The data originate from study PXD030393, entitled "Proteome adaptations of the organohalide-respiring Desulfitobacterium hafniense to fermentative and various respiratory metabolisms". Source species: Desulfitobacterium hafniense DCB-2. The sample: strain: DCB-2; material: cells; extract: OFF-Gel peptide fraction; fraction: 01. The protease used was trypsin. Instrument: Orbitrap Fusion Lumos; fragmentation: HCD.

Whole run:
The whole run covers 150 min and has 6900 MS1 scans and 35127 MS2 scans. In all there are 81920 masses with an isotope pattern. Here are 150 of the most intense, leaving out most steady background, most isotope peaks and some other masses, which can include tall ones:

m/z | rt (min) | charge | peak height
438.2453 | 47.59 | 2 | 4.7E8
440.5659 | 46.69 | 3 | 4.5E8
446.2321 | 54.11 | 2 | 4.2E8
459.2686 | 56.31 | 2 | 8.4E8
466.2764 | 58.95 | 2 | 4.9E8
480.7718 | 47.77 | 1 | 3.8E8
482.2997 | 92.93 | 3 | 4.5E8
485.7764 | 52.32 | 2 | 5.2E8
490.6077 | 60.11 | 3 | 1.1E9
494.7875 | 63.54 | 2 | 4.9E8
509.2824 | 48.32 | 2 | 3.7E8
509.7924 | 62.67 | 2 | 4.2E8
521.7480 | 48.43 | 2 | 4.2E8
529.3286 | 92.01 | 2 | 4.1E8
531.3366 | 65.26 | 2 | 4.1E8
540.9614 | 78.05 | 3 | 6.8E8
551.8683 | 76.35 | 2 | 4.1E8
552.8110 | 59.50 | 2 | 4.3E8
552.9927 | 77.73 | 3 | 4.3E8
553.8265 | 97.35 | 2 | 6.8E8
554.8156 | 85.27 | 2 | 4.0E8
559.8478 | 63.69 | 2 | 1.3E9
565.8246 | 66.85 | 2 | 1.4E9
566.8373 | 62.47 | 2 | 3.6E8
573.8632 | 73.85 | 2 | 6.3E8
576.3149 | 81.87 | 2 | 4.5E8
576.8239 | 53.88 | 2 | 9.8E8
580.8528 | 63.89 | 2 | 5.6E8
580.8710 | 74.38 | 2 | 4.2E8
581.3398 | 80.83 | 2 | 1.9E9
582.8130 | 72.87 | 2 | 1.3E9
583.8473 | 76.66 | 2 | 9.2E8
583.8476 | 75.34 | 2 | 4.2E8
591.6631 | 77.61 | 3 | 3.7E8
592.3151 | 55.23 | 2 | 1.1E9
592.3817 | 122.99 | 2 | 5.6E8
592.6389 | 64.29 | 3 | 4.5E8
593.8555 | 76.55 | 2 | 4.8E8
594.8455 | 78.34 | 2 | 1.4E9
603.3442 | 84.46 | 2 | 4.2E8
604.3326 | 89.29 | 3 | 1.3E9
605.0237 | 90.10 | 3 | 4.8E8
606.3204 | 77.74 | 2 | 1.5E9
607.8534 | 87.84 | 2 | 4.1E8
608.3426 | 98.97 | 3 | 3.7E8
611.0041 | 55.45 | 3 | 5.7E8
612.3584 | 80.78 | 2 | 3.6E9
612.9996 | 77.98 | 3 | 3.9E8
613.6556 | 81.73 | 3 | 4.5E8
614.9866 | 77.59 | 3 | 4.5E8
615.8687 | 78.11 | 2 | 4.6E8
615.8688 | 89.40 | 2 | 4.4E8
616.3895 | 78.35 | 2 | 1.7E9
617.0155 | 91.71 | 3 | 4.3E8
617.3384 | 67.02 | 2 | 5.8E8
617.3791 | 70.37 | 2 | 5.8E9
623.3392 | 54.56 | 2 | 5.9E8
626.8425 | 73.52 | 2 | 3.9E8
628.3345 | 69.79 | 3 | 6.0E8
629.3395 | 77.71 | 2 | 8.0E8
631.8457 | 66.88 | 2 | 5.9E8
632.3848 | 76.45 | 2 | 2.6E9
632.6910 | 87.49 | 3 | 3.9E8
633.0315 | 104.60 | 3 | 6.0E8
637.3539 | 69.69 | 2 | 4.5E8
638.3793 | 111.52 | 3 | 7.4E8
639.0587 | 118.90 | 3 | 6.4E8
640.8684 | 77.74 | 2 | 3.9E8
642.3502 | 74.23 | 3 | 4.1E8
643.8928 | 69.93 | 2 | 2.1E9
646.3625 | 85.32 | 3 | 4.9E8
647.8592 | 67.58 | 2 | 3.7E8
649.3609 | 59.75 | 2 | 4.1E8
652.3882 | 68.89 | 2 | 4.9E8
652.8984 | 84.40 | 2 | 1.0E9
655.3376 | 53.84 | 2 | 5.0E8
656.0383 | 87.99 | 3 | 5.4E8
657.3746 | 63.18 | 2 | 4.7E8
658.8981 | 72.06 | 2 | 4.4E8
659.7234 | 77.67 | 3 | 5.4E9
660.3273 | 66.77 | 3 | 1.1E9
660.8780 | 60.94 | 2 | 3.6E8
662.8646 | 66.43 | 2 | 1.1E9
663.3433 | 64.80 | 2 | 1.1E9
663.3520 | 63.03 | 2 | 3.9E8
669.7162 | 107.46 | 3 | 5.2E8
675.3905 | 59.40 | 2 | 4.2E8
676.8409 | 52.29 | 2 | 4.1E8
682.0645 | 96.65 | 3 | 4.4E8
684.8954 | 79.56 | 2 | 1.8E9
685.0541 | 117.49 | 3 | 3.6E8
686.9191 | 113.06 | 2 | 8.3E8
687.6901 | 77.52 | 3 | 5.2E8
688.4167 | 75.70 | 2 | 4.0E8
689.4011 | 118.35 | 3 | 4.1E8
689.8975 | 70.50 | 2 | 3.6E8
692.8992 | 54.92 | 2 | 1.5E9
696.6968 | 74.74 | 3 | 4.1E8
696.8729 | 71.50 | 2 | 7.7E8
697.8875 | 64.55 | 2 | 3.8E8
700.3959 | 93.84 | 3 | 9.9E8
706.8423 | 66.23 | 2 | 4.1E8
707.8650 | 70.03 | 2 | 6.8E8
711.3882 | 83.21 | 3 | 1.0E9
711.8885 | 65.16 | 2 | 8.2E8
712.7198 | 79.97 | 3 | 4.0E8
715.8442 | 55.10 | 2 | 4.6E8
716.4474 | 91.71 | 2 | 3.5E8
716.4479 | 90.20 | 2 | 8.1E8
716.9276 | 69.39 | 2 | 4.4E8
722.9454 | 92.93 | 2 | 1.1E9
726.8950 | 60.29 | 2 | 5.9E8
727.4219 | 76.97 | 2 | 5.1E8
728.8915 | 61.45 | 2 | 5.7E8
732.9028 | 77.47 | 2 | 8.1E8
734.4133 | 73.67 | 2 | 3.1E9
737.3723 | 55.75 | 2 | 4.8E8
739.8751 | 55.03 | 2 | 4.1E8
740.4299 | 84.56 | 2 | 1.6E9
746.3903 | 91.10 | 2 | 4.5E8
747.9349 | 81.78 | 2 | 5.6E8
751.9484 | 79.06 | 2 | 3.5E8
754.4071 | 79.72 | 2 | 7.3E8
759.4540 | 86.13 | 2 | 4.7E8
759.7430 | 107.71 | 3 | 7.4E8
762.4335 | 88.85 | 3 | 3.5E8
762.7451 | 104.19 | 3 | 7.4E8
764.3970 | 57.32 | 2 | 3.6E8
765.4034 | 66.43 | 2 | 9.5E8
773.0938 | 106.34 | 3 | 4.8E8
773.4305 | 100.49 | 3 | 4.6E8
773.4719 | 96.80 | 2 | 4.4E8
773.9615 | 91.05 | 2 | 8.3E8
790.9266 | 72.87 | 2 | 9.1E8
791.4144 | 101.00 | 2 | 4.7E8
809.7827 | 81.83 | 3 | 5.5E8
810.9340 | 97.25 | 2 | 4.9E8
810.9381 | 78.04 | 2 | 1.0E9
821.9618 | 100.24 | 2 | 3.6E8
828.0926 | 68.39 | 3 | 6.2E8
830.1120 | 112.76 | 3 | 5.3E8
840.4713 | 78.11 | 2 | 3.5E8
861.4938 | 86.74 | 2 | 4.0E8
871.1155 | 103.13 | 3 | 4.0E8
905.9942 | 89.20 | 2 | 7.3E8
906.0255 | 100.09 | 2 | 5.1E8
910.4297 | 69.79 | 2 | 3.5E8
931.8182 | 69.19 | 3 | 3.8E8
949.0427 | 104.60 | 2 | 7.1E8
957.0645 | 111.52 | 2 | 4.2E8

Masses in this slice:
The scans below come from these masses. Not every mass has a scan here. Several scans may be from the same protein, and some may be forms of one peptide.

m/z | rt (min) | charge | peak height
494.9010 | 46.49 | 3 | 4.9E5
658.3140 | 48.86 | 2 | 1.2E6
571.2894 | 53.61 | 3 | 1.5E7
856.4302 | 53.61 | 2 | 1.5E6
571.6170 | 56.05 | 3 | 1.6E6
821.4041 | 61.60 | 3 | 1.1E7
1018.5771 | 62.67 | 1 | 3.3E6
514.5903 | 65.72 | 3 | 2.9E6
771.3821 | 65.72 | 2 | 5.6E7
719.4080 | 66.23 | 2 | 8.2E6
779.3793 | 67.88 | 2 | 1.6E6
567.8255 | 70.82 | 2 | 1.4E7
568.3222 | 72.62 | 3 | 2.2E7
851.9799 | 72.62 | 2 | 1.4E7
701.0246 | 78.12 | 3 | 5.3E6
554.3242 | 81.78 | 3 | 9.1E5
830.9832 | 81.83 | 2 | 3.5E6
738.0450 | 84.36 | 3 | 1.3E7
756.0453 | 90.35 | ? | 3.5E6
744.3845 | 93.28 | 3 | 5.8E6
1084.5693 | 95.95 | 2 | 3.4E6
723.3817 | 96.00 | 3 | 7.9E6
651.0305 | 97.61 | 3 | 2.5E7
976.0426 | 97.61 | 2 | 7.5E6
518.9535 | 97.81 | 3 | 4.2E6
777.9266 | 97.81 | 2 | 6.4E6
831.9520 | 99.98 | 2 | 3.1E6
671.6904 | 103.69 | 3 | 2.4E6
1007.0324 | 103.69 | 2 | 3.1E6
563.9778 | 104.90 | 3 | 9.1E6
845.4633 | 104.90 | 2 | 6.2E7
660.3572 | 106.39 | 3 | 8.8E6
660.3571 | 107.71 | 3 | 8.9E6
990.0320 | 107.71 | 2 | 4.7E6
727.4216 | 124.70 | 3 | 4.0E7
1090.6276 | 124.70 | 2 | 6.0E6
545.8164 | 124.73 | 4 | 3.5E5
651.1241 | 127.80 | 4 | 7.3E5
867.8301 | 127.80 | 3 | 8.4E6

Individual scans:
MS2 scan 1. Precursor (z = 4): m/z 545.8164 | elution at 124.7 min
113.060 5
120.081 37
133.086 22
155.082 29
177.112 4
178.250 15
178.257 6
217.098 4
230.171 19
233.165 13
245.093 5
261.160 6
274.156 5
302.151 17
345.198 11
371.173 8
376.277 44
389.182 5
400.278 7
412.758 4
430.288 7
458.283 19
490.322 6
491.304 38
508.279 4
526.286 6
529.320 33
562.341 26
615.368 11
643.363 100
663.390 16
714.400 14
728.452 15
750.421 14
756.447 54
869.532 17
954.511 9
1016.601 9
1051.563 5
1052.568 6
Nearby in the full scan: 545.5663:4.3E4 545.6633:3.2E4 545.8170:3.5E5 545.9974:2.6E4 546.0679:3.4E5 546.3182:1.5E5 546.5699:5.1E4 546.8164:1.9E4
Assigned peaks:
- imm F, 120.081
- internal PG, 155.082
- whole tag, 230.171
- internal IF-CO, 233.165
- internal IF, 261.160
- internal PGF, 302.151
- b1, 345.198
- y1, 376.277
- internal PGFS, 389.182
- a2, 430.288
- b2, 458.283
- y2, 491.304
- y8++, 526.286
- b3, 529.320
- y3, 562.341
- a4, 615.368
- b4, 643.363
- y4, 663.390
- a5, 728.452
- y5, 750.421
- b5, 756.447
- b6, 869.532
- y7, 954.511
- b7, 1016.601
- y8, 1051.563
- y8 iso1, 1052.568
Best match: [+229.1629]-DIANLIFLPGFSTADK[+229.1629] [near certain]

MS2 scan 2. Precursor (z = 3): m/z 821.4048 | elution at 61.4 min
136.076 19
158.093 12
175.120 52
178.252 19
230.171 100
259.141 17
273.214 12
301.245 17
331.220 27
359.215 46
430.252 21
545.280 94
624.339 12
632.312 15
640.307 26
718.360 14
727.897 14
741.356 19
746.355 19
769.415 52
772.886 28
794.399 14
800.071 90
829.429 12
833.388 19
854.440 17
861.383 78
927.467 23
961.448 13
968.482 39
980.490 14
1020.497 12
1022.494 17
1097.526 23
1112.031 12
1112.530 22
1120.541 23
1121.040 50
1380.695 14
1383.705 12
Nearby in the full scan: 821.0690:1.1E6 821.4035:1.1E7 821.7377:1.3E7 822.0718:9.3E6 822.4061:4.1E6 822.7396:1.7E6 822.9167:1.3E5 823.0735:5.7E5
Assigned peaks:
- imm Y, 136.076
- y1-NH3, 158.093
- y1, 175.120
- whole tag, 230.171
- y2-NH3, 259.141
- a1, 331.220
- b1, 359.215
- b2, 430.252
- b3, 545.280
- b4, 632.312
- y5, 640.307
- a5, 718.360
- y10++, 727.897
- y6, 741.356
- b5, 746.355
- parent-CH4SO+++, 800.071
- a6, 833.388
- y7, 854.440
- b6, 861.383
- y8, 968.482
- y9, 1097.526
Best match: [+229.1629]-EADSNDM[+15.9949]K[+229.1629]ENLTSNYTR [near certain]

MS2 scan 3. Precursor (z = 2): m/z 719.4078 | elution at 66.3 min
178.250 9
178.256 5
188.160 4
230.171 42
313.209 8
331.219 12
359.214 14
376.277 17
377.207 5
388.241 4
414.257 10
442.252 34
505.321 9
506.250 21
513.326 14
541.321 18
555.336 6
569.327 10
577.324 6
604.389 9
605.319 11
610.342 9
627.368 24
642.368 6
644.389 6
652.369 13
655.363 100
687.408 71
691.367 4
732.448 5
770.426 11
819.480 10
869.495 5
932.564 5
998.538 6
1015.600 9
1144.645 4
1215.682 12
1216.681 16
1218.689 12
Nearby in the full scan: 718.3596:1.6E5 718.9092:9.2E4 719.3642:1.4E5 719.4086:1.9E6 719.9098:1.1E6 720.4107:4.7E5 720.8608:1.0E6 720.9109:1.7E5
Assigned peaks:
- whole tag, 230.171
- a1, 331.219
- b1, 359.214
- y1, 376.277
- b2-CH4SO, 442.252
- y2, 505.321
- b2, 506.250
- b3-CH4SO, 555.336
- y3, 604.389
- b4-CH4SO, 642.368
- parent-CH4SO++, 687.408
- y4, 732.448
- b5-CH4SO, 770.426
- y5, 819.480
- b6-CH4SO, 869.495
- y6, 932.564
- b7-CH4SO, 998.538
- y7-CH4SO, 1015.600
Best match: [+229.1629]-EM[+15.9949]LSQVEK[+229.1629] [near certain]

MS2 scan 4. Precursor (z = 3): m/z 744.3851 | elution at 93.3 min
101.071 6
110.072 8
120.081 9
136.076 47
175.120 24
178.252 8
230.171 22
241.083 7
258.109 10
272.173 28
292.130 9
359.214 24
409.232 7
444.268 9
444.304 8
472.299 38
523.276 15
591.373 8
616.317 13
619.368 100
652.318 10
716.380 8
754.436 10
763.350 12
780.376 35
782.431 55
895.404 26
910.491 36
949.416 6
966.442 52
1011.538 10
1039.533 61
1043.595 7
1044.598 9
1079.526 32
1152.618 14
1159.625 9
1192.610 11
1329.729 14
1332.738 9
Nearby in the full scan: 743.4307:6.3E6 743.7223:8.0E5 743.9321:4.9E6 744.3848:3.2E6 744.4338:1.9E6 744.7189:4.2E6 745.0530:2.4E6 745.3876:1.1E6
Assigned peaks:
- imm Q, 101.071
- imm H, 110.072
- imm F, 120.081
- imm Y, 136.076
- y1, 175.120
- whole tag, 230.171
- internal QE, 258.109
- y2, 272.173
- internal YQ, 292.130
- b1, 359.214
- y3, 409.232
- a2, 444.304
- b2, 472.299
- y4, 523.276
- a3, 591.373
- b3, 619.368
- y5, 652.318
- a4, 754.436
- y6-NH3, 763.350
- y6, 780.376
- b4, 782.431
- y7, 895.404
- b5, 910.491
- y8-NH3, 949.416
- y8, 966.442
- a6, 1011.538
- b6, 1039.533
- y9, 1079.526
- b7, 1152.618
- y10, 1192.610
Best match: [+229.1629]-EIFYQELLADQENHPR [near certain]

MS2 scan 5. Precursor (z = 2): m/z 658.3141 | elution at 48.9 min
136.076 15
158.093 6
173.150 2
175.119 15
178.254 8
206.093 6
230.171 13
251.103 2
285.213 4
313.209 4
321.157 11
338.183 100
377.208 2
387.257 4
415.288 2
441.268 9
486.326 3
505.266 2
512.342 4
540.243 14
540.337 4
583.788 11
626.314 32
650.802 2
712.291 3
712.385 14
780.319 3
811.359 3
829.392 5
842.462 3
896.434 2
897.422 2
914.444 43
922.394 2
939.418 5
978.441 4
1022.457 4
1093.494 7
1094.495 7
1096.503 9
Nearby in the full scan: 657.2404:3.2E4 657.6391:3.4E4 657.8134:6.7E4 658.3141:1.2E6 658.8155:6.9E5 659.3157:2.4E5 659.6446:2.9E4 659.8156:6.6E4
Assigned peaks:
- imm Y, 136.076
- y1-NH3, 158.093
- y1, 175.119
- whole tag, 230.171
- y2-NH3, 321.157
- y2, 338.183
- b1, 377.208
- b2-CH4SO, 441.268
- b2, 505.266
- y4, 540.243
- b3-CH4SO, 540.337
- parent-CH4SO++, 626.314
- y6, 712.291
- b5-CH4SO, 712.385
- y7, 811.359
- b7-CH4SO, 914.444
- y8-NH3, 922.394
- y8, 939.418
- b7, 978.441
Best match: [+229.1629]-M[+15.9949]QVGDSDYR [near certain]

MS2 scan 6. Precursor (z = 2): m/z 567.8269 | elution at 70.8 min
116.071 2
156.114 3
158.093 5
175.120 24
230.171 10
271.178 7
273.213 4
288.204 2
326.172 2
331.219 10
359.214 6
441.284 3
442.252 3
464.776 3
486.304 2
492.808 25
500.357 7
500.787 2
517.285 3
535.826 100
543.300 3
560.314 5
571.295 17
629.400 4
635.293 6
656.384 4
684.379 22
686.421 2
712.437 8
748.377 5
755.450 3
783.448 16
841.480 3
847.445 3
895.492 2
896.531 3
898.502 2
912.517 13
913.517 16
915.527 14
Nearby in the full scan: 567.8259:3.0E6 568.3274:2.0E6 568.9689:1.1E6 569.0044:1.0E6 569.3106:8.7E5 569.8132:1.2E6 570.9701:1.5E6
Assigned peaks:
- y1-NH3, 158.093
- y1, 175.120
- whole tag, 230.171
- y2-NH3, 271.178
- y2, 288.204
- a1, 331.219
- b1, 359.214
- b2-CH4SO, 442.252
- y4, 500.357
- parent-CH4SO++, 535.826
- b3-CH4SO, 571.295
- y5, 629.400
- b3, 635.293
- b4-CH4SO, 684.379
- y6-CH4SO, 712.437
- b4, 748.377
- b5-CH4SO, 783.448
- b5, 847.445
- b6-CH4SO, 896.531
Best match: [+229.1629]-EM[+15.9949]ELVLR [near certain]

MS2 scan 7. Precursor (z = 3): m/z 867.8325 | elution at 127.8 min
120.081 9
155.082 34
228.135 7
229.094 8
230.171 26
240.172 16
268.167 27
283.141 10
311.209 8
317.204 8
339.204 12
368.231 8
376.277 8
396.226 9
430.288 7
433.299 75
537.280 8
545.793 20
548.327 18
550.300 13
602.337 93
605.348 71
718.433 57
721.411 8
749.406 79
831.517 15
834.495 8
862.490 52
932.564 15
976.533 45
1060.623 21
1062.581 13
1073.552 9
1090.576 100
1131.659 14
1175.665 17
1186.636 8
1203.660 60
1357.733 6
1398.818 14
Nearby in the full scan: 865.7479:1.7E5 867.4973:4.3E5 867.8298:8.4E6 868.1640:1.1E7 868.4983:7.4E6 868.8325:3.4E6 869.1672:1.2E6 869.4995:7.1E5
Assigned peaks:
- imm F, 120.081
- internal PG, 155.082
- internal LN, 228.135
- internal NN, 229.094
- whole tag, 230.171
- internal LPG, 268.167
- b1, 317.204
- internal PGIA, 339.204
- y1, 376.277
- internal PGIAG, 396.226
- b2, 430.288
- y2, 433.299
- y3, 548.327
- b4, 602.337
- y4, 605.348
- y5, 718.433
- a5, 721.411
- b5, 749.406
- y6, 831.517
- a6, 834.495
- b6, 862.490
- y7, 932.564
- b7, 976.533
- y9, 1060.623
- a8, 1062.581
- b8-NH3, 1073.552
- b8, 1090.576
- y10, 1131.659
- a9, 1175.665
- b9-NH3, 1186.636
- b9, 1203.660
- b11, 1357.733
- y13, 1398.818
Best match: [+229.1629]-SLGDFLNNLPGIAGATILGDGK[+229.1629] [near certain]

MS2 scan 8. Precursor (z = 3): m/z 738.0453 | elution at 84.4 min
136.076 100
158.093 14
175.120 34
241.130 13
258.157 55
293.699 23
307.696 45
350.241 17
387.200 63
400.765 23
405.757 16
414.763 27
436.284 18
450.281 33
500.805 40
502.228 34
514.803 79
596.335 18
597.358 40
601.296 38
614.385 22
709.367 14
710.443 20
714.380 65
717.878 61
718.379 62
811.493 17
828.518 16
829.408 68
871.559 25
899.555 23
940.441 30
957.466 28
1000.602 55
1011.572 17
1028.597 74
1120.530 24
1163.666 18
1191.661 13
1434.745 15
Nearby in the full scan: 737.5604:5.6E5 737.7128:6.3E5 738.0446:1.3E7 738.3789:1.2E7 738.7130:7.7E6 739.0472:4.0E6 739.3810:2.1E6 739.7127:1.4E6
Assigned peaks:
- imm Y, 136.076
- y1-NH3, 158.093
- y1, 175.120
- y2-CH4SO, 258.157
- b3++, 307.696
- y3-CH4SO, 387.200
- b5-H2O++, 405.757
- b5++, 414.763
- b6++, 450.281
- y8-H2O++, 502.228
- b7++, 514.803
- b8++, 596.335
- b3-NH3, 597.358
- y5-CH4SO, 601.296
- b3, 614.385
- b10-NH3++, 709.367
- b4-NH3, 710.443
- y6-CH4SO, 714.380
- b10++, 717.878
- b10++ iso1, 718.379
- b5-NH3, 811.493
- b5, 828.518
- y7-CH4SO, 829.408
- a6, 871.559
- b6, 899.555
- y8-CH4SO, 957.466
- a7, 1000.602
- b7-NH3, 1011.572
- b7, 1028.597
- y9-CH4SO, 1120.530
- a8, 1163.666
- b8, 1191.661
- b10, 1434.745
Best match: [+229.1629]-RVEITAEYQDLVDEM[+15.9949]R [very likely]

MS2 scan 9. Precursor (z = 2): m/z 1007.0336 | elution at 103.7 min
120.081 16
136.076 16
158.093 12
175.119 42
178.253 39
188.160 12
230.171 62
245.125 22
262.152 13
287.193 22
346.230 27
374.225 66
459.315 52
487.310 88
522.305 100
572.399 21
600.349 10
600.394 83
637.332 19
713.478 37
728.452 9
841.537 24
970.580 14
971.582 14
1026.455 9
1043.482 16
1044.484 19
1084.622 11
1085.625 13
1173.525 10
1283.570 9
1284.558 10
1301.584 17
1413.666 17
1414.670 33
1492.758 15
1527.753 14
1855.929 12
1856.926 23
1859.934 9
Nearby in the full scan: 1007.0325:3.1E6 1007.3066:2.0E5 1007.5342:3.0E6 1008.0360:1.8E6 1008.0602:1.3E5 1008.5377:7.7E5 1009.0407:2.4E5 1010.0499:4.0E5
Assigned peaks:
- imm F, 120.081
- imm Y, 136.076
- y1-NH3, 158.093
- y1, 175.119
- whole tag, 230.171
- y2-NH3, 245.125
- y2, 262.152
- b1, 287.193
- a2, 346.230
- b2, 374.225
- a3, 459.315
- b3, 487.310
- y4, 522.305
- a4, 572.399
- b4, 600.394
- y5, 637.332
- b5, 713.478
- b6, 841.537
- b7, 970.580
- b7 iso1, 971.582
- y8-NH3, 1026.455
- y8, 1043.482
- y8 iso1, 1044.484
- b8, 1084.622
- b8 iso1, 1085.625
- y11, 1413.666
Best match: [+229.1629]-GSLILQENYEDFISR [near certain]

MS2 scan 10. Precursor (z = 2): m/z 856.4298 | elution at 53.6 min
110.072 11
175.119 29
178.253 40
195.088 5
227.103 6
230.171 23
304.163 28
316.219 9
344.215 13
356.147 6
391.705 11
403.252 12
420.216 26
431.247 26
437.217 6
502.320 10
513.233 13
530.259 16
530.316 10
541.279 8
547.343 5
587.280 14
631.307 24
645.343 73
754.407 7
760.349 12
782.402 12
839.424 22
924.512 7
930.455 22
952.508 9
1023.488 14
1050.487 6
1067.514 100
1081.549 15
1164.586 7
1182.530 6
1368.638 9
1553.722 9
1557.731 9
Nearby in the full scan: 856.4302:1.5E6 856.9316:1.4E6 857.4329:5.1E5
Assigned peaks:
- imm H, 110.072
- y1, 175.119
- internal HG, 195.088
- internal PE, 227.103
- whole tag, 230.171
- y2, 304.163
- a1, 316.219
- b1, 344.215
- internal PEE, 356.147
- a2, 403.252
- b6++, 420.216
- b2, 431.247
- y7++, 437.217
- a3, 502.320
- y4-NH3, 513.233
- y4, 530.259
- b3, 530.316
- b8++, 541.279
- y5, 631.307
- b4, 645.343
- a5, 754.407
- y6, 760.349
- b5, 782.402
- b6, 839.424
- a7, 924.512
- y8, 930.455
- b7, 952.508
- y9-NH3, 1050.487
- y9, 1067.514
- b8, 1081.549
- b9-H2O, 1164.586
- y12, 1368.638
Best match: [+229.1629]-NSVDHGIETPEER [near certain]

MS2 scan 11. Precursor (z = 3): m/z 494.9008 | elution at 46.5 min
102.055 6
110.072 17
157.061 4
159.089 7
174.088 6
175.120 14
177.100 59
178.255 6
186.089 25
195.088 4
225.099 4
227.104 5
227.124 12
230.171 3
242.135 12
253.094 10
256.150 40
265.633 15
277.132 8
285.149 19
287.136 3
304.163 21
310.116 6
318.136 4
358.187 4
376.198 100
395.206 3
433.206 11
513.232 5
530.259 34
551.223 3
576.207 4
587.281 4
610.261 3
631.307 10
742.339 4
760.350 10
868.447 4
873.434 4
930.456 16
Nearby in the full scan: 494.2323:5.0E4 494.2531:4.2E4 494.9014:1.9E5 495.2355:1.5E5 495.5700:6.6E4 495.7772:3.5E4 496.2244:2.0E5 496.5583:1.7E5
Against scan 10, this peptide measures about 229.16 Da lighter. Recurring here: that scan's y1, y2, y4, y5, y6 and y8. Moved by the same mass: that scan's b6 to 610.261.
Assigned peaks:
- imm E, 102.055
- imm H, 110.072
- a2, 174.088
- y1, 175.120
- y4++, 265.633
- y2-NH3, 287.136
- y2, 304.163
- internal DHG, 310.116
- y3, 433.206
- y4-NH3, 513.232
- y4, 530.259
- b6, 610.261
- y5, 631.307
- y6-H2O, 742.339
- y6, 760.350
- y7, 873.434
- y8, 930.456
Best match: NSVDHGIETPEER [near certain]

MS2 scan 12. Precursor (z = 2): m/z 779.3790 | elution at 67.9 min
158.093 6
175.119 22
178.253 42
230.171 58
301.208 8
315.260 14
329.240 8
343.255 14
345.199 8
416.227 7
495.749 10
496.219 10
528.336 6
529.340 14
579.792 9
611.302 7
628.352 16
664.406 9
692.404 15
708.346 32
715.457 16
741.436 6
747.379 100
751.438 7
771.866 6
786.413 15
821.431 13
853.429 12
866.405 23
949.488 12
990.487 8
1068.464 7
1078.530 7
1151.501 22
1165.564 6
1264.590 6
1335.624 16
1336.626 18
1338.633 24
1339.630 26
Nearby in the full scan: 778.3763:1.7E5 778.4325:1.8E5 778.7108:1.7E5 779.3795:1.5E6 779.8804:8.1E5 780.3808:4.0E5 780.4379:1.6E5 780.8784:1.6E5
Assigned peaks:
- y1-NH3, 158.093
- y1, 175.119
- whole tag, 230.171
- a1, 315.260
- b1, 343.255
- y4-CH4SO, 416.227
- b4, 708.346
- parent-CH4SO++, 747.379
- y7-CH4SO, 786.413
- b5, 821.431
- b6, 949.488
- b7, 1078.530
- y10-CH4SO, 1151.501
- b8, 1165.564
Best match: [+229.1629]-LM[+31.9898]SDLQESAM[+15.9949]R [very likely]

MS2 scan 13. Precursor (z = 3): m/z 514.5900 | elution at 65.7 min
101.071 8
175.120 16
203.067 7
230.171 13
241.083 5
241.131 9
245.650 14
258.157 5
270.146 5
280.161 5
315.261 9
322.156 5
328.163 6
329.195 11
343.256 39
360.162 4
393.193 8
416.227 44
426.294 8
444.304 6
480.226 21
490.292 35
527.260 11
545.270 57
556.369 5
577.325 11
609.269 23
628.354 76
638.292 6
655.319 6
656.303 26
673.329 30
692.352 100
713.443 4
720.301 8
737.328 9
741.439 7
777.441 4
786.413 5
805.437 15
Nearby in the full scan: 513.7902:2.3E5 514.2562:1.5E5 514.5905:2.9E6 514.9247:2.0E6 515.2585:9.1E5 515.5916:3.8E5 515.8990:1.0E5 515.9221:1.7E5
Relative to scan 12, this peptide measures about 16.00 Da lighter. Recurring here: that scan's b1 and y1. Moved by the same mass: that scan's b4 to 692.352, b5 to 805.437.
Assigned peaks:
- imm Q, 101.071
- y1, 175.120
- internal SD, 203.067
- whole tag, 230.171
- y2-CH4SO, 258.157
- a1, 315.261
- y2, 322.156
- y3-CH4SO, 329.195
- b1, 343.256
- y6-H2O++, 360.162
- y3, 393.193
- y4-CH4SO, 416.227
- b2-CH4SO, 426.294
- y4, 480.226
- b2, 490.292
- y5-CH4SO, 545.270
- b3, 577.325
- y5, 609.269
- b4-CH4SO, 628.354
- y6-CH4SO, 673.329
- b4, 692.352
- y6-NH3, 720.301
- y6, 737.328
- b5-CH4SO, 741.439
- a5, 777.441
- y7-CH4SO, 786.413
- b5, 805.437
Best match: [+229.1629]-LM[+15.9949]SDLQESAM[+15.9949]R [near certain]

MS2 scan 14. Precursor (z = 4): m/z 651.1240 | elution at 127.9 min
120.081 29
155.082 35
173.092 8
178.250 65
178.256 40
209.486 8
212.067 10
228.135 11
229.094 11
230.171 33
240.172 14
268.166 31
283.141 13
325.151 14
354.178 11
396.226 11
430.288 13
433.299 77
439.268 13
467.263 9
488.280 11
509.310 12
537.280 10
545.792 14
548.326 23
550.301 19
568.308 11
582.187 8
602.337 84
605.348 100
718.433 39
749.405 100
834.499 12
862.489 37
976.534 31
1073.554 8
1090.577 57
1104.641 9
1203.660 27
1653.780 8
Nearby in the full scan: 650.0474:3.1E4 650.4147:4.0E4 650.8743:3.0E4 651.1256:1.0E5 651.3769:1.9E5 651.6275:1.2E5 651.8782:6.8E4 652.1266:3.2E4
The same neutral mass as scan 7, at another charge and at about the same time. The peaks in common include scan 7's b6, b7, b8, b9, y2, y3, y4 and y5.
Assigned peaks:
- imm F, 120.081
- internal PG, 155.082
- internal AT, 173.092
- internal LN, 228.135
- internal NN, 229.094
- whole tag, 230.171
- internal LPG, 268.166
- internal PGIAG, 396.226
- b2, 430.288
- y2, 433.299
- internal PGIAGA, 467.263
- y3, 548.326
- b4, 602.337
- y4, 605.348
- y5, 718.433
- b5, 749.405
- a6, 834.499
- b6, 862.489
- b7, 976.534
- b8-NH3, 1073.554
- b8, 1090.577
- b9, 1203.660
Best match: [+229.1629]-SLGDFLNNLPGIAGATILGDGK[+229.1629] [near certain]

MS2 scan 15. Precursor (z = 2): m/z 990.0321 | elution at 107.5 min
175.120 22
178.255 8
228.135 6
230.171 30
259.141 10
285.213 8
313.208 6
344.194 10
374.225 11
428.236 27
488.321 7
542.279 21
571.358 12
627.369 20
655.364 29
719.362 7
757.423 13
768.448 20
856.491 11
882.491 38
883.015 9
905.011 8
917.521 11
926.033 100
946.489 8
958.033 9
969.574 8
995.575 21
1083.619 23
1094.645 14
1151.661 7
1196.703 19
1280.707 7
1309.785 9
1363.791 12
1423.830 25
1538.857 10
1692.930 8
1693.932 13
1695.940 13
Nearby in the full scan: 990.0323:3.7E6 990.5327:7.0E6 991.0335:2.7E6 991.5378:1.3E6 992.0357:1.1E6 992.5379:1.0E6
Assigned peaks:
- y1, 175.120
- whole tag, 230.171
- y2-NH3, 259.141
- b2-CH4SO, 428.236
- y4, 488.321
- b3-CH4SO, 542.279
- y5-CH4SO, 571.358
- b4-CH4SO, 655.364
- b4, 719.362
- y7-CH4SO, 757.423
- b5-CH4SO, 768.448
- y8-CH4SO, 856.491
- b6-CH4SO, 882.491
- b6, 946.489
- parent-CH4SO++, 958.033
- y9-CH4SO, 969.574
- b7-CH4SO, 995.575
- y10-CH4SO, 1083.619
- b8-CH4SO, 1094.645
- b9-CH4SO, 1151.661
- y11-CH4SO, 1196.703
- b10-CH4SO, 1280.707
- y12-CH4SO, 1309.785
- y13-CH4SO, 1423.830
- y14-CH4SO, 1538.857
Best match: [+229.1629]-M[+15.9949]DNLINLVGEM[+15.9949]VITR [very likely]

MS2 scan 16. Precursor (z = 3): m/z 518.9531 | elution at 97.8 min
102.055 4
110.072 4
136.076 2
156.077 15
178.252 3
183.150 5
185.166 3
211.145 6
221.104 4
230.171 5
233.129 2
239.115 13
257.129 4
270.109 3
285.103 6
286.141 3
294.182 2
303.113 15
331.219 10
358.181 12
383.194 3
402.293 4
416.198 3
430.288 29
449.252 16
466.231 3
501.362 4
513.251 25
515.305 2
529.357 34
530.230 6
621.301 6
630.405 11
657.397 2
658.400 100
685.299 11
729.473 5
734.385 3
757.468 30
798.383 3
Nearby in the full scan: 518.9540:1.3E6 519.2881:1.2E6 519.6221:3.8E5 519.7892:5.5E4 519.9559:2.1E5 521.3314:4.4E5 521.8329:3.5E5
Assigned peaks:
- imm E, 102.055
- imm H, 110.072
- y1, 156.077
- internal PL-CO, 183.150
- internal PL, 211.145
- whole tag, 230.171
- y2-CH4SO, 239.115
- y4++, 257.129
- internal GDP, 270.109
- y2-H2O, 285.103
- internal IGD, 286.141
- y2, 303.113
- b1, 331.219
- internal PLM[+15.9949], 358.181
- internal IGDP, 383.194
- a2, 402.293
- y3, 416.198
- b2, 430.288
- y4-CH4SO, 449.252
- a3, 501.362
- y4, 513.251
- b3, 529.357
- y6-CH4SO, 621.301
- a4, 630.405
- b4, 658.400
- y6, 685.299
- a5, 729.473
- y7-CH4SO, 734.385
- b5, 757.468
- y7, 798.383
Best match: [+229.1629]-TVVEVIGDPLM[+15.9949]H [near certain]

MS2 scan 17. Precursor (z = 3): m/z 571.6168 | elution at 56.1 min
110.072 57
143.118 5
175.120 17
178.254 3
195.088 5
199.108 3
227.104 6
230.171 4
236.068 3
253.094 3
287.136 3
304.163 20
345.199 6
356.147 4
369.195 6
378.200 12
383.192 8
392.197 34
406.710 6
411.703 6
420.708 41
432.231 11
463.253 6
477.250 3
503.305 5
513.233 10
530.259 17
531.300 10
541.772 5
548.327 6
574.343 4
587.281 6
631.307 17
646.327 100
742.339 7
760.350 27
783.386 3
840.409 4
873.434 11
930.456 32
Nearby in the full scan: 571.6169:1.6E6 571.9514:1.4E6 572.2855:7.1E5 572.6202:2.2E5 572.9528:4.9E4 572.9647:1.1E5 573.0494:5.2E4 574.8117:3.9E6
Compared with scan 10, the neutral mass is about 0.98 Da heavier. Shared peaks include scan 10's y1, y2, y4, y5, y6 and y8. Shifted by that mass: that scan's b1 to 345.199, b2 to 432.231, b3 to 531.300, b4 to 646.327, b5 to 783.386.
Assigned peaks:
- imm H, 110.072
- y1, 175.120
- internal HG, 195.088
- internal TP, 199.108
- internal PE, 227.104
- whole tag, 230.171
- internal DH, 253.094
- y2-NH3, 287.136
- y2, 304.163
- b1, 345.199
- internal PEE, 356.147
- b5-H2O++, 383.192
- b5++, 392.197
- b6-H2O++, 411.703
- b6++, 420.708
- b2, 432.231
- b7++, 477.250
- a3, 503.305
- y4-NH3, 513.233
- y4, 530.259
- b3, 531.300
- b8++, 541.772
- y5, 631.307
- b4, 646.327
- y6-H2O, 742.339
- y6, 760.350
- b5, 783.386
- b6, 840.409
- y7, 873.434
- y8, 930.456
Best match: [+229.1629]-N[+0.9840]SVDHGIETPEER [near certain]

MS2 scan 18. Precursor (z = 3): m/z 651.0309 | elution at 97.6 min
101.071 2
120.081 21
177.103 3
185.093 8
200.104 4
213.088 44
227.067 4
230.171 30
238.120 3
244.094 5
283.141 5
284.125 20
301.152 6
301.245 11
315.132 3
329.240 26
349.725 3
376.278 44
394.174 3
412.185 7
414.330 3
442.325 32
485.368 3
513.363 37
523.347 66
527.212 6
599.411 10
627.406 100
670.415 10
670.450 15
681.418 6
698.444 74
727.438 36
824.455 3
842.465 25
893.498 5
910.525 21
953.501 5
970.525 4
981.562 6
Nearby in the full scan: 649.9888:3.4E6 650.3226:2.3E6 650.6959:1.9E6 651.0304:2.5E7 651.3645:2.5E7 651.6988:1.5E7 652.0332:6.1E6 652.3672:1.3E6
Assigned peaks:
- imm Q, 101.071
- imm F, 120.081
- internal PD-CO, 185.093
- internal AQ, 200.104
- internal PD, 213.088
- whole tag, 230.171
- internal QD, 244.094
- internal NAP, 283.141
- internal APD, 284.125
- a1, 301.245
- internal DAQ, 315.132
- b1, 329.240
- y1, 376.278
- internal PDAQ, 412.185
- a2, 414.330
- b2, 442.325
- a3, 485.368
- b3, 513.363
- y2, 523.347
- internal PDAQD, 527.212
- a4, 599.411
- b4, 627.406
- y3, 670.415
- a5, 670.450
- b5-NH3, 681.418
- b5, 698.444
- y4, 727.438
- y5-H2O, 824.455
- y5, 842.465
- b7-NH3, 893.498
- b7, 910.525
- y6-NH3, 953.501
- y6, 970.525
- b8, 981.562
Best match: [+229.1629]-VLANAPDAQDGFFK[+229.1629] [near certain]

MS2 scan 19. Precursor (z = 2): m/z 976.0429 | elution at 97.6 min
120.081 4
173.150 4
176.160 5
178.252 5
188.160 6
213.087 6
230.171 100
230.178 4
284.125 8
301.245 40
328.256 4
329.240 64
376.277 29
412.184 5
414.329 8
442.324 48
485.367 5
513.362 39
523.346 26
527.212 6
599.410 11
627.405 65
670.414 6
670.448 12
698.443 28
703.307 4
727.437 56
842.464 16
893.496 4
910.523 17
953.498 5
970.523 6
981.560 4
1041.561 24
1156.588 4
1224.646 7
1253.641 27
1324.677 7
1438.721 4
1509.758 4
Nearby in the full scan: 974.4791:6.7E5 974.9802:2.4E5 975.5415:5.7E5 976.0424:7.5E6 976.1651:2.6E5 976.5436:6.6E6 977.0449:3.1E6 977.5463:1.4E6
Same neutral mass as scan 18, at another charge and at about the same time. Recurring here: that scan's b7, b8, y1, y2, y3, y4, y5 and y6.
Assigned peaks:
- imm F, 120.081
- internal PD, 213.087
- whole tag, 230.171
- internal APD, 284.125
- a1, 301.245
- b1, 329.240
- y1, 376.277
- internal PDAQ, 412.184
- a2, 414.329
- b2, 442.324
- a3, 485.367
- b3, 513.362
- y2, 523.346
- internal PDAQD, 527.212
- a4, 599.410
- b4, 627.405
- y3, 670.414
- a5, 670.448
- b5, 698.443
- y4, 727.437
- y5, 842.464
- b7-NH3, 893.496
- b7, 910.523
- y6-NH3, 953.498
- y6, 970.523
- b8, 981.560
- y7, 1041.561
- y8, 1156.588
- b10, 1224.646
- y9, 1253.641
- y10, 1324.677
- y11, 1438.721
- y12, 1509.758
Best match: [+229.1629]-VLANAPDAQDGFFK[+229.1629] [near certain]

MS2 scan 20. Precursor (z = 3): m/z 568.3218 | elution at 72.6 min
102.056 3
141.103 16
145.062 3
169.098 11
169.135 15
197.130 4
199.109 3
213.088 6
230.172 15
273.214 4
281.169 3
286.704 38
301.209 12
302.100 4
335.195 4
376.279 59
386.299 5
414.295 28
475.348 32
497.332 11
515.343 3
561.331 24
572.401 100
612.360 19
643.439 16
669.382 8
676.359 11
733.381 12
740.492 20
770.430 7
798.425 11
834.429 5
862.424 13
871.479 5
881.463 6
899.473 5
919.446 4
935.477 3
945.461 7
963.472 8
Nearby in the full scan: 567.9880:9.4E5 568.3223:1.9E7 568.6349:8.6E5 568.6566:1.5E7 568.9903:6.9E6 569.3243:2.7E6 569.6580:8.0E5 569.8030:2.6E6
Assigned peaks:
- imm E, 102.056
- internal PA-CO, 141.103
- internal PA, 169.098
- internal PV-CO, 169.135
- internal PV, 197.130
- internal TP, 199.109
- whole tag, 230.172
- a1, 273.214
- y3++, 286.704
- b1, 301.209
- internal N[+0.9840]GE, 302.100
- y1, 376.279
- a2, 386.299
- b2, 414.295
- y2, 475.348
- b3-CH4SO, 497.332
- b3, 561.331
- y3, 572.401
- b4-CH4SO, 612.360
- y4, 643.439
- b5-CH4SO, 669.382
- b4, 676.359
- b5, 733.381
- y5, 740.492
- b6-CH4SO, 798.425
- a6, 834.429
- b6, 862.424
- b7-CH4SO, 899.473
- a7, 935.477
- b7-H2O, 945.461
- b7, 963.472
Best match: [+229.1629]-ALM[+15.9949]N[+0.9840]GETPAPVK[+229.1629] [toss-up] or [+229.1629]-AIM[+15.9949]N[+0.9840]GETPAPVK[+229.1629] [toss-up]

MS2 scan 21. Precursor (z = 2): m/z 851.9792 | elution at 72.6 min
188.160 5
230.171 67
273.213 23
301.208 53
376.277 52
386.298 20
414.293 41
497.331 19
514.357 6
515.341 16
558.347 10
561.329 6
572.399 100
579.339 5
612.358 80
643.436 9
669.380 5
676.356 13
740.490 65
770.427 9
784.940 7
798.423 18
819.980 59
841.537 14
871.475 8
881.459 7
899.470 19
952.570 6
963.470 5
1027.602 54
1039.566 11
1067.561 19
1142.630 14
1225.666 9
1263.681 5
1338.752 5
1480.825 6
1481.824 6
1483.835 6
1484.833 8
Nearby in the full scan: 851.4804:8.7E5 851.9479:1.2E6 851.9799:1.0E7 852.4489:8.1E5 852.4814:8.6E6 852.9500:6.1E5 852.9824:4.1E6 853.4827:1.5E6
Assigned peaks:
- whole tag, 230.171
- a1, 273.213
- b1, 301.208
- y1, 376.277
- a2, 386.298
- b2, 414.293
- b3-CH4SO, 497.331
- b3, 561.329
- y3, 572.399
- b4-CH4SO, 612.358
- y4, 643.436
- b5-CH4SO, 669.380
- b4, 676.356
- y5, 740.490
- b6-CH4SO, 798.423
- parent-CH4SO++, 819.980
- y6, 841.537
- b7-CH4SO, 899.470
- y7-H2O, 952.570
- b7, 963.470
- y8, 1027.602
- b9-CH4SO, 1067.561
- y9, 1142.630
- y10-CH4SO, 1225.666
- b11-CH4SO, 1263.681
- y11-CH4SO, 1338.752
Best match: [+229.1629]-ALM[+15.9949]N[+0.9840]GETPAPVK[+229.1629] [toss-up] or [+229.1629]-AIM[+15.9949]N[+0.9840]GETPAPVK[+229.1629] [toss-up]

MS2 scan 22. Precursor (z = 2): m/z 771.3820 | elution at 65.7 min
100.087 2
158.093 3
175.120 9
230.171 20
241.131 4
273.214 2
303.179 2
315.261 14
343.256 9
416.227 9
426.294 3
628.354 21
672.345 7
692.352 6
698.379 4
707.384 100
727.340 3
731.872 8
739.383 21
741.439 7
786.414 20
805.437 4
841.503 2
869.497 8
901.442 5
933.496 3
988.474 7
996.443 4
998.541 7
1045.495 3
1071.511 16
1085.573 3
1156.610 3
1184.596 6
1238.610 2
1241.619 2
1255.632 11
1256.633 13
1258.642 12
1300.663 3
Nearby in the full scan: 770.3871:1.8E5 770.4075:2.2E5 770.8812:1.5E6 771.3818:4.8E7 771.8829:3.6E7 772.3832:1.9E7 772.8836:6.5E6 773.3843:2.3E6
Same neutral mass as scan 13, in a different charge state and at about the same time. The peaks in common include that scan's b1, b4, b5 and y1.
Assigned peaks:
- y1-NH3, 158.093
- y1, 175.120
- whole tag, 230.171
- a1, 315.261
- b1, 343.256
- y4-CH4SO, 416.227
- b2-CH4SO, 426.294
- b4-CH4SO, 628.354
- b4, 692.352
- parent-CH4SO++, 739.383
- b5-CH4SO, 741.439
- y7-CH4SO, 786.414
- b5, 805.437
- b6-CH4SO, 869.497
- y8-CH4SO, 901.442
- b6, 933.496
- y9-CH4SO, 988.474
- b7-CH4SO, 998.541
- b8-CH4SO, 1085.573
- b9-CH4SO, 1156.610
Best match: [+229.1629]-LM[+15.9949]SDLQESAM[+15.9949]R [very likely]

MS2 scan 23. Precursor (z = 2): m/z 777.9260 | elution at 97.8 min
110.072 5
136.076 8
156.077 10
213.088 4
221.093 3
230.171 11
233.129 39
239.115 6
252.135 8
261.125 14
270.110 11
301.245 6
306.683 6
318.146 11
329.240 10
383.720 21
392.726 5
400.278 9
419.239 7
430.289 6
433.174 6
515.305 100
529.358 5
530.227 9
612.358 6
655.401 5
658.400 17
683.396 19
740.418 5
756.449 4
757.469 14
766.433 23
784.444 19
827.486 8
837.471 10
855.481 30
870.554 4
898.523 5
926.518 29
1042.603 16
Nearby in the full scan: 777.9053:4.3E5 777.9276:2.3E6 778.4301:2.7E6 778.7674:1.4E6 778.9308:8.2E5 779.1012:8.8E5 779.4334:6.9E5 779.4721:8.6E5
Same neutral mass as scan 16, at another charge and at about the same time. The peaks in common include that scan's b2, b3, b4, b5 and y1.
Assigned peaks:
- imm H, 110.072
- y1, 156.077
- whole tag, 230.171
- y2-CH4SO, 239.115
- b2, 430.289
- b3, 529.358
- b4, 658.400
- b5, 757.469
- b6, 870.554
- b8, 1042.603
Best match: [+229.1629]-TVVEVIGDPLM[+15.9949]H [likely] or [+229.1629]-TVVEVIGDP[+15.9949]LMH [long shot]

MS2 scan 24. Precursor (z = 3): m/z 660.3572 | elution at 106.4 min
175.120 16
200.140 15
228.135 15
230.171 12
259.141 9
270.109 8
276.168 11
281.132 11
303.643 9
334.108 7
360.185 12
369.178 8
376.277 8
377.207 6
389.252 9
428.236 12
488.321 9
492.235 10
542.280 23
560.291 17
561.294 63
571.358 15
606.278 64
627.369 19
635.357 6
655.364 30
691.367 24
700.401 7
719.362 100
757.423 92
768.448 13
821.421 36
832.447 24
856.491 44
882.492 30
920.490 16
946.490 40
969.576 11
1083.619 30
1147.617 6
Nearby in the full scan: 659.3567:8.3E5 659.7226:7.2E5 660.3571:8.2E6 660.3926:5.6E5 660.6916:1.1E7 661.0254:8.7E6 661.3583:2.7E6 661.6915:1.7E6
The same neutral mass as scan 15, in a different charge state. Recurring here: scan 15's b4, b6, y1 and y4.
Assigned peaks:
- y1, 175.120
- internal NL-CO, 200.140
- internal NL, 228.135
- whole tag, 230.171
- y2-NH3, 259.141
- y2, 276.168
- internal GEM[+15.9949], 334.108
- b1, 377.207
- y3, 389.252
- b2-CH4SO, 428.236
- y4, 488.321
- b2, 492.235
- b3-CH4SO, 542.280
- y5-CH4SO, 571.358
- b3, 606.278
- y5, 635.357
- b4-CH4SO, 655.364
- a4, 691.367
- y6-CH4SO, 700.401
- b4, 719.362
- y7-CH4SO, 757.423
- b5-CH4SO, 768.448
- y7, 821.421
- b5, 832.447
- y8-CH4SO, 856.491
- b6-CH4SO, 882.492
- y8, 920.490
- b6, 946.490
- y9-CH4SO, 969.576
- y10-CH4SO, 1083.619
- y10, 1147.617
Best match: [+229.1629]-M[+15.9949]DNLINLVGEM[+15.9949]VITR [near certain]

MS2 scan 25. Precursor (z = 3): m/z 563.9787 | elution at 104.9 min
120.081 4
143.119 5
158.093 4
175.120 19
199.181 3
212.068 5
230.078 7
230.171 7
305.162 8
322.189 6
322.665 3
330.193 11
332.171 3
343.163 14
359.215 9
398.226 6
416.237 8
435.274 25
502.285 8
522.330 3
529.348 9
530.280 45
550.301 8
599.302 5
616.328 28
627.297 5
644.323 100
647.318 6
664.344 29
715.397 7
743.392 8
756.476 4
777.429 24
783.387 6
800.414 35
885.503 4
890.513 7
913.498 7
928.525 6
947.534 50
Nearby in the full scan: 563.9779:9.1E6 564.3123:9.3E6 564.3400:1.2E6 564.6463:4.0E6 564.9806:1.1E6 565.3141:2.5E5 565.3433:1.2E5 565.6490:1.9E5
Assigned peaks:
- imm F, 120.081
- y1-NH3, 158.093
- y1, 175.120
- internal ND, 230.078
- whole tag, 230.171
- y2-NH3, 305.162
- y2, 322.189
- internal IND, 343.163
- b1, 359.215
- b2-H2O, 398.226
- b2, 416.237
- y3, 435.274
- a3, 502.285
- b3, 530.280
- y4, 550.301
- a4, 616.328
- b4-NH3, 627.297
- b4, 644.323
- y5-NH3, 647.318
- y5, 664.344
- a5, 715.397
- b5, 743.392
- y6, 777.429
- b6-NH3, 783.387
- b6, 800.414
- a7, 885.503
- y7, 890.513
- b7, 913.498
- y8, 947.534
Best match: [+229.1629]-EGNNVGLINDLFR [near certain]

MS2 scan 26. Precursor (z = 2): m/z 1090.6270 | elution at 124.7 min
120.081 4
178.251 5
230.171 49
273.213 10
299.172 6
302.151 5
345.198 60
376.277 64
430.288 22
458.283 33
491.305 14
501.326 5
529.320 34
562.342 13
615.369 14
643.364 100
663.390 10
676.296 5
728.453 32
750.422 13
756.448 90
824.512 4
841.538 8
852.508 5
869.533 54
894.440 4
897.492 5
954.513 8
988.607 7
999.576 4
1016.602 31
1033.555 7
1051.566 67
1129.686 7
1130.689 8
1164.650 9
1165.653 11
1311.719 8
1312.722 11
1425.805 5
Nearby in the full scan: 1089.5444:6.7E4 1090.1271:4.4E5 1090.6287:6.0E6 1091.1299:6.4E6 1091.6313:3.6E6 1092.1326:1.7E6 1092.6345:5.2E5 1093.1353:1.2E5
Same neutral mass as scan 1, in a different charge state and at about the same time. The peaks in common include that scan's b7, y1, y2, y3, y4, y5, y7 and y8.
Assigned peaks:
- imm F, 120.081
- whole tag, 230.171
- internal IAN, 299.172
- internal PGF, 302.151
- b1, 345.198
- y1, 376.277
- a2, 430.288
- b2, 458.283
- y2, 491.305
- a3, 501.326
- b3, 529.320
- y3, 562.342
- a4, 615.369
- b4, 643.364
- y4, 663.390
- a5, 728.453
- y5, 750.422
- b5, 756.448
- a6, 841.538
- b6-NH3, 852.508
- b6, 869.533
- y6, 897.492
- y7, 954.513
- a7, 988.607
- b7-NH3, 999.576
- b7, 1016.602
- y8-H2O, 1033.555
- y8, 1051.566
- b8, 1129.686
- b8 iso1, 1130.689
- y9, 1164.650
- y9 iso1, 1165.653
- y10, 1311.719
- y10 iso1, 1312.722
Best match: [+229.1629]-DIANLIFLPGFSTADK[+229.1629] [near certain]

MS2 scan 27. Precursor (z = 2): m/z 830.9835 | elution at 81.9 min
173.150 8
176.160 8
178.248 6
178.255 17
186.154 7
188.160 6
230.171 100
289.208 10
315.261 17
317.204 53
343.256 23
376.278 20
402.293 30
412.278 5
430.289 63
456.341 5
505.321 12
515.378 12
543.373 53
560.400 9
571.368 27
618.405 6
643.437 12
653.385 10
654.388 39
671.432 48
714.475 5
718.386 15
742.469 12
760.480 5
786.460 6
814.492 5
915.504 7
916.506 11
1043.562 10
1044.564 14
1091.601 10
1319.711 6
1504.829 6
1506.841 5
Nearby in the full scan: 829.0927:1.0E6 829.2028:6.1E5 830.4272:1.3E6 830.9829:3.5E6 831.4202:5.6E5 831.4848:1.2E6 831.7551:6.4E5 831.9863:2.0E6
Assigned peaks:
- whole tag, 230.171
- a1, 315.261
- b1, 343.256
- y1, 376.278
- b2, 456.341
- y2, 505.321
- a3, 543.373
- b3, 571.368
- y3, 618.405
- b5, 786.460
- b6, 915.504
- b7, 1043.562
Best match: [+229.1629]-LLDSQEQIEK[+229.1629] [near certain]

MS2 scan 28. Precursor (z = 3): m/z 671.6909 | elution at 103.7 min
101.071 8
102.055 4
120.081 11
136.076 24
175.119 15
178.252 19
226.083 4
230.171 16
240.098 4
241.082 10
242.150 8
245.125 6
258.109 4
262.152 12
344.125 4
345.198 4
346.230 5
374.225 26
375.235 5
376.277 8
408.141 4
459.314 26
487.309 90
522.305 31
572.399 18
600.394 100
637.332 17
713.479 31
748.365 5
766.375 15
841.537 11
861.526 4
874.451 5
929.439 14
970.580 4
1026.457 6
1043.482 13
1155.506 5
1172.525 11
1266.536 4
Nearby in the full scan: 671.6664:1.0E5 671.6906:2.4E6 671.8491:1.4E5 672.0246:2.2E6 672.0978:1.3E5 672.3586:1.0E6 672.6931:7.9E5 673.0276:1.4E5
The same neutral mass as scan 9, in a different charge state and at about the same time. The peaks in common include that scan's b5, b6, b7, y1, y2, y4, y5 and y8.
Assigned peaks:
- imm Q, 101.071
- imm E, 102.055
- imm F, 120.081
- imm Y, 136.076
- y1, 175.119
- whole tag, 230.171
- internal QE-H2O, 240.098
- internal LQ, 242.150
- y2-NH3, 245.125
- internal QE, 258.109
- y2, 262.152
- a2, 346.230
- b2, 374.225
- y3, 375.235
- internal YED, 408.141
- a3, 459.314
- b3, 487.309
- y4, 522.305
- a4, 572.399
- b4, 600.394
- y5, 637.332
- b5, 713.479
- y6-H2O, 748.365
- y6, 766.375
- b6, 841.537
- y7, 929.439
- b7, 970.580
- y8-NH3, 1026.457
- y8, 1043.482
- y9-NH3, 1155.506
- y9, 1172.525
Best match: [+229.1629]-GSLILQENYEDFISR [near certain]

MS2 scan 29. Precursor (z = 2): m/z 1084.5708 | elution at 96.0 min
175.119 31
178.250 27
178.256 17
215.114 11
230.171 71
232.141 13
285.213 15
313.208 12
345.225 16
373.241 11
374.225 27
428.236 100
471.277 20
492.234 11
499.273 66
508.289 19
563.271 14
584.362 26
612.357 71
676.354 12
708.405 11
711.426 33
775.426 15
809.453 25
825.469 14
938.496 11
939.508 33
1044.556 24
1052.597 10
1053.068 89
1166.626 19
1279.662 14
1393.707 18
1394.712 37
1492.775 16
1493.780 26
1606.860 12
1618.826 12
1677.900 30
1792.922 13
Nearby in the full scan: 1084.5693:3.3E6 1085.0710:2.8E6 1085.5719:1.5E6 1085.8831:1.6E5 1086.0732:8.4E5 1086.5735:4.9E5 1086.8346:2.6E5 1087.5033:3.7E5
Assigned peaks:
- y1, 175.119
- y2-NH3, 215.114
- whole tag, 230.171
- y2, 232.141
- y3, 345.225
- b2-CH4SO, 428.236
- b2, 492.234
- b3-CH4SO, 499.273
- y4, 508.289
- b3, 563.271
- b4-CH4SO, 612.357
- b4, 676.354
- y6, 708.405
- b5-CH4SO, 711.426
- b5, 775.426
- y7, 809.453
- b6-CH4SO, 825.469
- y8, 938.496
- b7-CH4SO, 939.508
- b8-CH4SO, 1052.597
- y11, 1279.662
- y12, 1393.707
- y13, 1492.775
- y13 iso1, 1493.780
Best match: [+229.1629]-M[+15.9949]DALVNNLNETTVYLGR [near certain]

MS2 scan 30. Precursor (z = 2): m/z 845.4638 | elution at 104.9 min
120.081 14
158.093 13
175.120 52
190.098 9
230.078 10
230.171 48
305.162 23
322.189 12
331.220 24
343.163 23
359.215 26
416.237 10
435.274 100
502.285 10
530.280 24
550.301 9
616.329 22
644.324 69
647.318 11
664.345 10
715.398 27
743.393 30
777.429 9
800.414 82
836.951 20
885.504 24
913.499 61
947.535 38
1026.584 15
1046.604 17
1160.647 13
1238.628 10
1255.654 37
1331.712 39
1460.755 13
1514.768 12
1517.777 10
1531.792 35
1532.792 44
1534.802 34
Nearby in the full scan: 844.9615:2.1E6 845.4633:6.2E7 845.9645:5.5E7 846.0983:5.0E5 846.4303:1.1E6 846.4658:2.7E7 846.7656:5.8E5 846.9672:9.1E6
Same neutral mass as scan 25, at another charge and at about the same time. Recurring here: that scan's b7, y1, y2, y3, y4, y5, y6 and y8.
Assigned peaks:
- imm F, 120.081
- y1-NH3, 158.093
- y1, 175.120
- internal ND, 230.078
- whole tag, 230.171
- y2-NH3, 305.162
- y2, 322.189
- a1, 331.220
- internal IND, 343.163
- b1, 359.215
- b2, 416.237
- y3, 435.274
- a3, 502.285
- b3, 530.280
- y4, 550.301
- a4, 616.329
- b4, 644.324
- y5-NH3, 647.318
- y5, 664.345
- a5, 715.398
- b5, 743.393
- y6, 777.429
- b6, 800.414
- parent-NH3++, 836.951
- a7, 885.504
- b7, 913.499
- y8, 947.535
- b8, 1026.584
- y9, 1046.604
- y10, 1160.647
- b10-NH3, 1238.628
- b10, 1255.654
- y12, 1331.712
Best match: [+229.1629]-EGNNVGLINDLFR [near certain]

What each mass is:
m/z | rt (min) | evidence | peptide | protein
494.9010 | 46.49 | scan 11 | NSVDHGIETPEER | Chemotaxis protein CheA (B8FTS1)
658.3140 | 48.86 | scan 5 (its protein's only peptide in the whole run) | [+229.1629]-M[+15.9949]QVGDSDYR | Uncharacterized protein (B8FV48) (rests on one peptide)
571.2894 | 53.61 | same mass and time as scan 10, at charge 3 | [+229.1629]-NSVDHGIETPEER | Chemotaxis protein CheA (B8FTS1)
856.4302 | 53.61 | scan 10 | [+229.1629]-NSVDHGIETPEER | Chemotaxis protein CheA (B8FTS1)
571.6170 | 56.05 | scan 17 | [+229.1629]-N[+0.9840]SVDHGIETPEER | Chemotaxis protein CheA (B8FTS1)
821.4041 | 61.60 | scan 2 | [+229.1629]-EADSNDM[+15.9949]K[+229.1629]ENLTSNYTR | Chemotaxis protein CheA (B8FTS1)
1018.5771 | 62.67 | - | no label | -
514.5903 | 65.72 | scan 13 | [+229.1629]-LM[+15.9949]SDLQESAM[+15.9949]R | Chemotaxis protein CheA (B8FTS1)
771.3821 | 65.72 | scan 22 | [+229.1629]-LM[+15.9949]SDLQESAM[+15.9949]R | Chemotaxis protein CheA (B8FTS1)
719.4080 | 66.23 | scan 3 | [+229.1629]-EM[+15.9949]LSQVEK[+229.1629] | Chemotaxis protein CheA (B8FTS1)
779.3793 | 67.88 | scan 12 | [+229.1629]-LM[+31.9898]SDLQESAM[+15.9949]R | Chemotaxis protein CheA (B8FTS1)
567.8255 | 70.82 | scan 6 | [+229.1629]-EM[+15.9949]ELVLR | Chemotaxis protein CheA (B8FTS1)
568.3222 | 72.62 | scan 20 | [+229.1629]-ALM[+15.9949]N[+0.9840]GETPAPVK[+229.1629] (I or L uncertain) | Chemotaxis protein CheA (B8FTS1)
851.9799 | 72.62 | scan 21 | [+229.1629]-ALM[+15.9949]N[+0.9840]GETPAPVK[+229.1629] (I or L uncertain) | Chemotaxis protein CheA (B8FTS1)
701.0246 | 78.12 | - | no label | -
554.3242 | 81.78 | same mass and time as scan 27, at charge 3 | [+229.1629]-LLDSQEQIEK[+229.1629] | Chemotaxis protein CheA (B8FTS1)
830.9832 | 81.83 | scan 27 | [+229.1629]-LLDSQEQIEK[+229.1629] | Chemotaxis protein CheA (B8FTS1)
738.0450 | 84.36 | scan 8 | [+229.1629]-RVEITAEYQDLVDEM[+15.9949]R | Chemotaxis protein CheA (B8FTS1)
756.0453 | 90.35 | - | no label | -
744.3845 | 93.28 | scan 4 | [+229.1629]-EIFYQELLADQENHPR | ABC transporter related (B8FYX5)
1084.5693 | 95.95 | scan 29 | [+229.1629]-M[+15.9949]DALVNNLNETTVYLGR | Chemotaxis protein CheA (B8FTS1)
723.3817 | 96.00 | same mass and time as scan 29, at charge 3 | [+229.1629]-M[+15.9949]DALVNNLNETTVYLGR | Chemotaxis protein CheA (B8FTS1)
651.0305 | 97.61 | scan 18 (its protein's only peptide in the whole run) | [+229.1629]-VLANAPDAQDGFFK[+229.1629] | gatC (rests on one peptide)
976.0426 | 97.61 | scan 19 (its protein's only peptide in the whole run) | [+229.1629]-VLANAPDAQDGFFK[+229.1629] | gatC (rests on one peptide)
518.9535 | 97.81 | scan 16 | [+229.1629]-TVVEVIGDPLM[+15.9949]H | Chemotaxis protein CheA (B8FTS1)
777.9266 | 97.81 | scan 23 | [+229.1629]-TVVEVIGDPLM[+15.9949]H (site uncertain) | Chemotaxis protein CheA (B8FTS1)
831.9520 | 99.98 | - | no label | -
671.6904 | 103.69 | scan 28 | [+229.1629]-GSLILQENYEDFISR | ABC transporter related (B8FYX5)
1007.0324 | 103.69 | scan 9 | [+229.1629]-GSLILQENYEDFISR | ABC transporter related (B8FYX5)
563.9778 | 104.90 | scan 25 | [+229.1629]-EGNNVGLINDLFR | Chemotaxis protein CheA (B8FTS1)
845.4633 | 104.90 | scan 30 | [+229.1629]-EGNNVGLINDLFR | Chemotaxis protein CheA (B8FTS1)
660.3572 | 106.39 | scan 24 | [+229.1629]-M[+15.9949]DNLINLVGEM[+15.9949]VITR | Chemotaxis protein CheA (B8FTS1)
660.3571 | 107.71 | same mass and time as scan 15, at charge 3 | [+229.1629]-M[+15.9949]DNLINLVGEM[+15.9949]VITR | Chemotaxis protein CheA (B8FTS1)
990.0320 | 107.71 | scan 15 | [+229.1629]-M[+15.9949]DNLINLVGEM[+15.9949]VITR | Chemotaxis protein CheA (B8FTS1)
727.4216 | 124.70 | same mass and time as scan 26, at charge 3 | [+229.1629]-DIANLIFLPGFSTADK[+229.1629] | Chemotaxis protein CheA (B8FTS1)
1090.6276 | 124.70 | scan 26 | [+229.1629]-DIANLIFLPGFSTADK[+229.1629] | Chemotaxis protein CheA (B8FTS1)
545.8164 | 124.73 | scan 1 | [+229.1629]-DIANLIFLPGFSTADK[+229.1629] | Chemotaxis protein CheA (B8FTS1)
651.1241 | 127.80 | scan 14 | [+229.1629]-SLGDFLNNLPGIAGATILGDGK[+229.1629] | Chemotaxis protein CheA (B8FTS1)
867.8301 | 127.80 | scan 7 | [+229.1629]-SLGDFLNNLPGIAGATILGDGK[+229.1629] | Chemotaxis protein CheA (B8FTS1)

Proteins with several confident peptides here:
- Scans 1, 2, 3, 6, 7, 8, 10, 11, 12, 13, 14, 15, 16, 17, 20, 21, 22, 23, 24, 25, 26, 27, 29 and 30: 14 peptides of Chemotaxis protein CheA (Dhaf_4155, B8FTS1). These scans cover residues 21-30, 41-53, 108-160, 345-359, 375-402, 429-435, 444-455, 459-471, 529-544 and 688-709 of its 729 residues.
- Scans 4, 9 and 28: 2 peptides of ABC transporter related (Dhaf_4732, B8FYX5). These scans cover residues 166-181 and 206-220 of its 290 residues.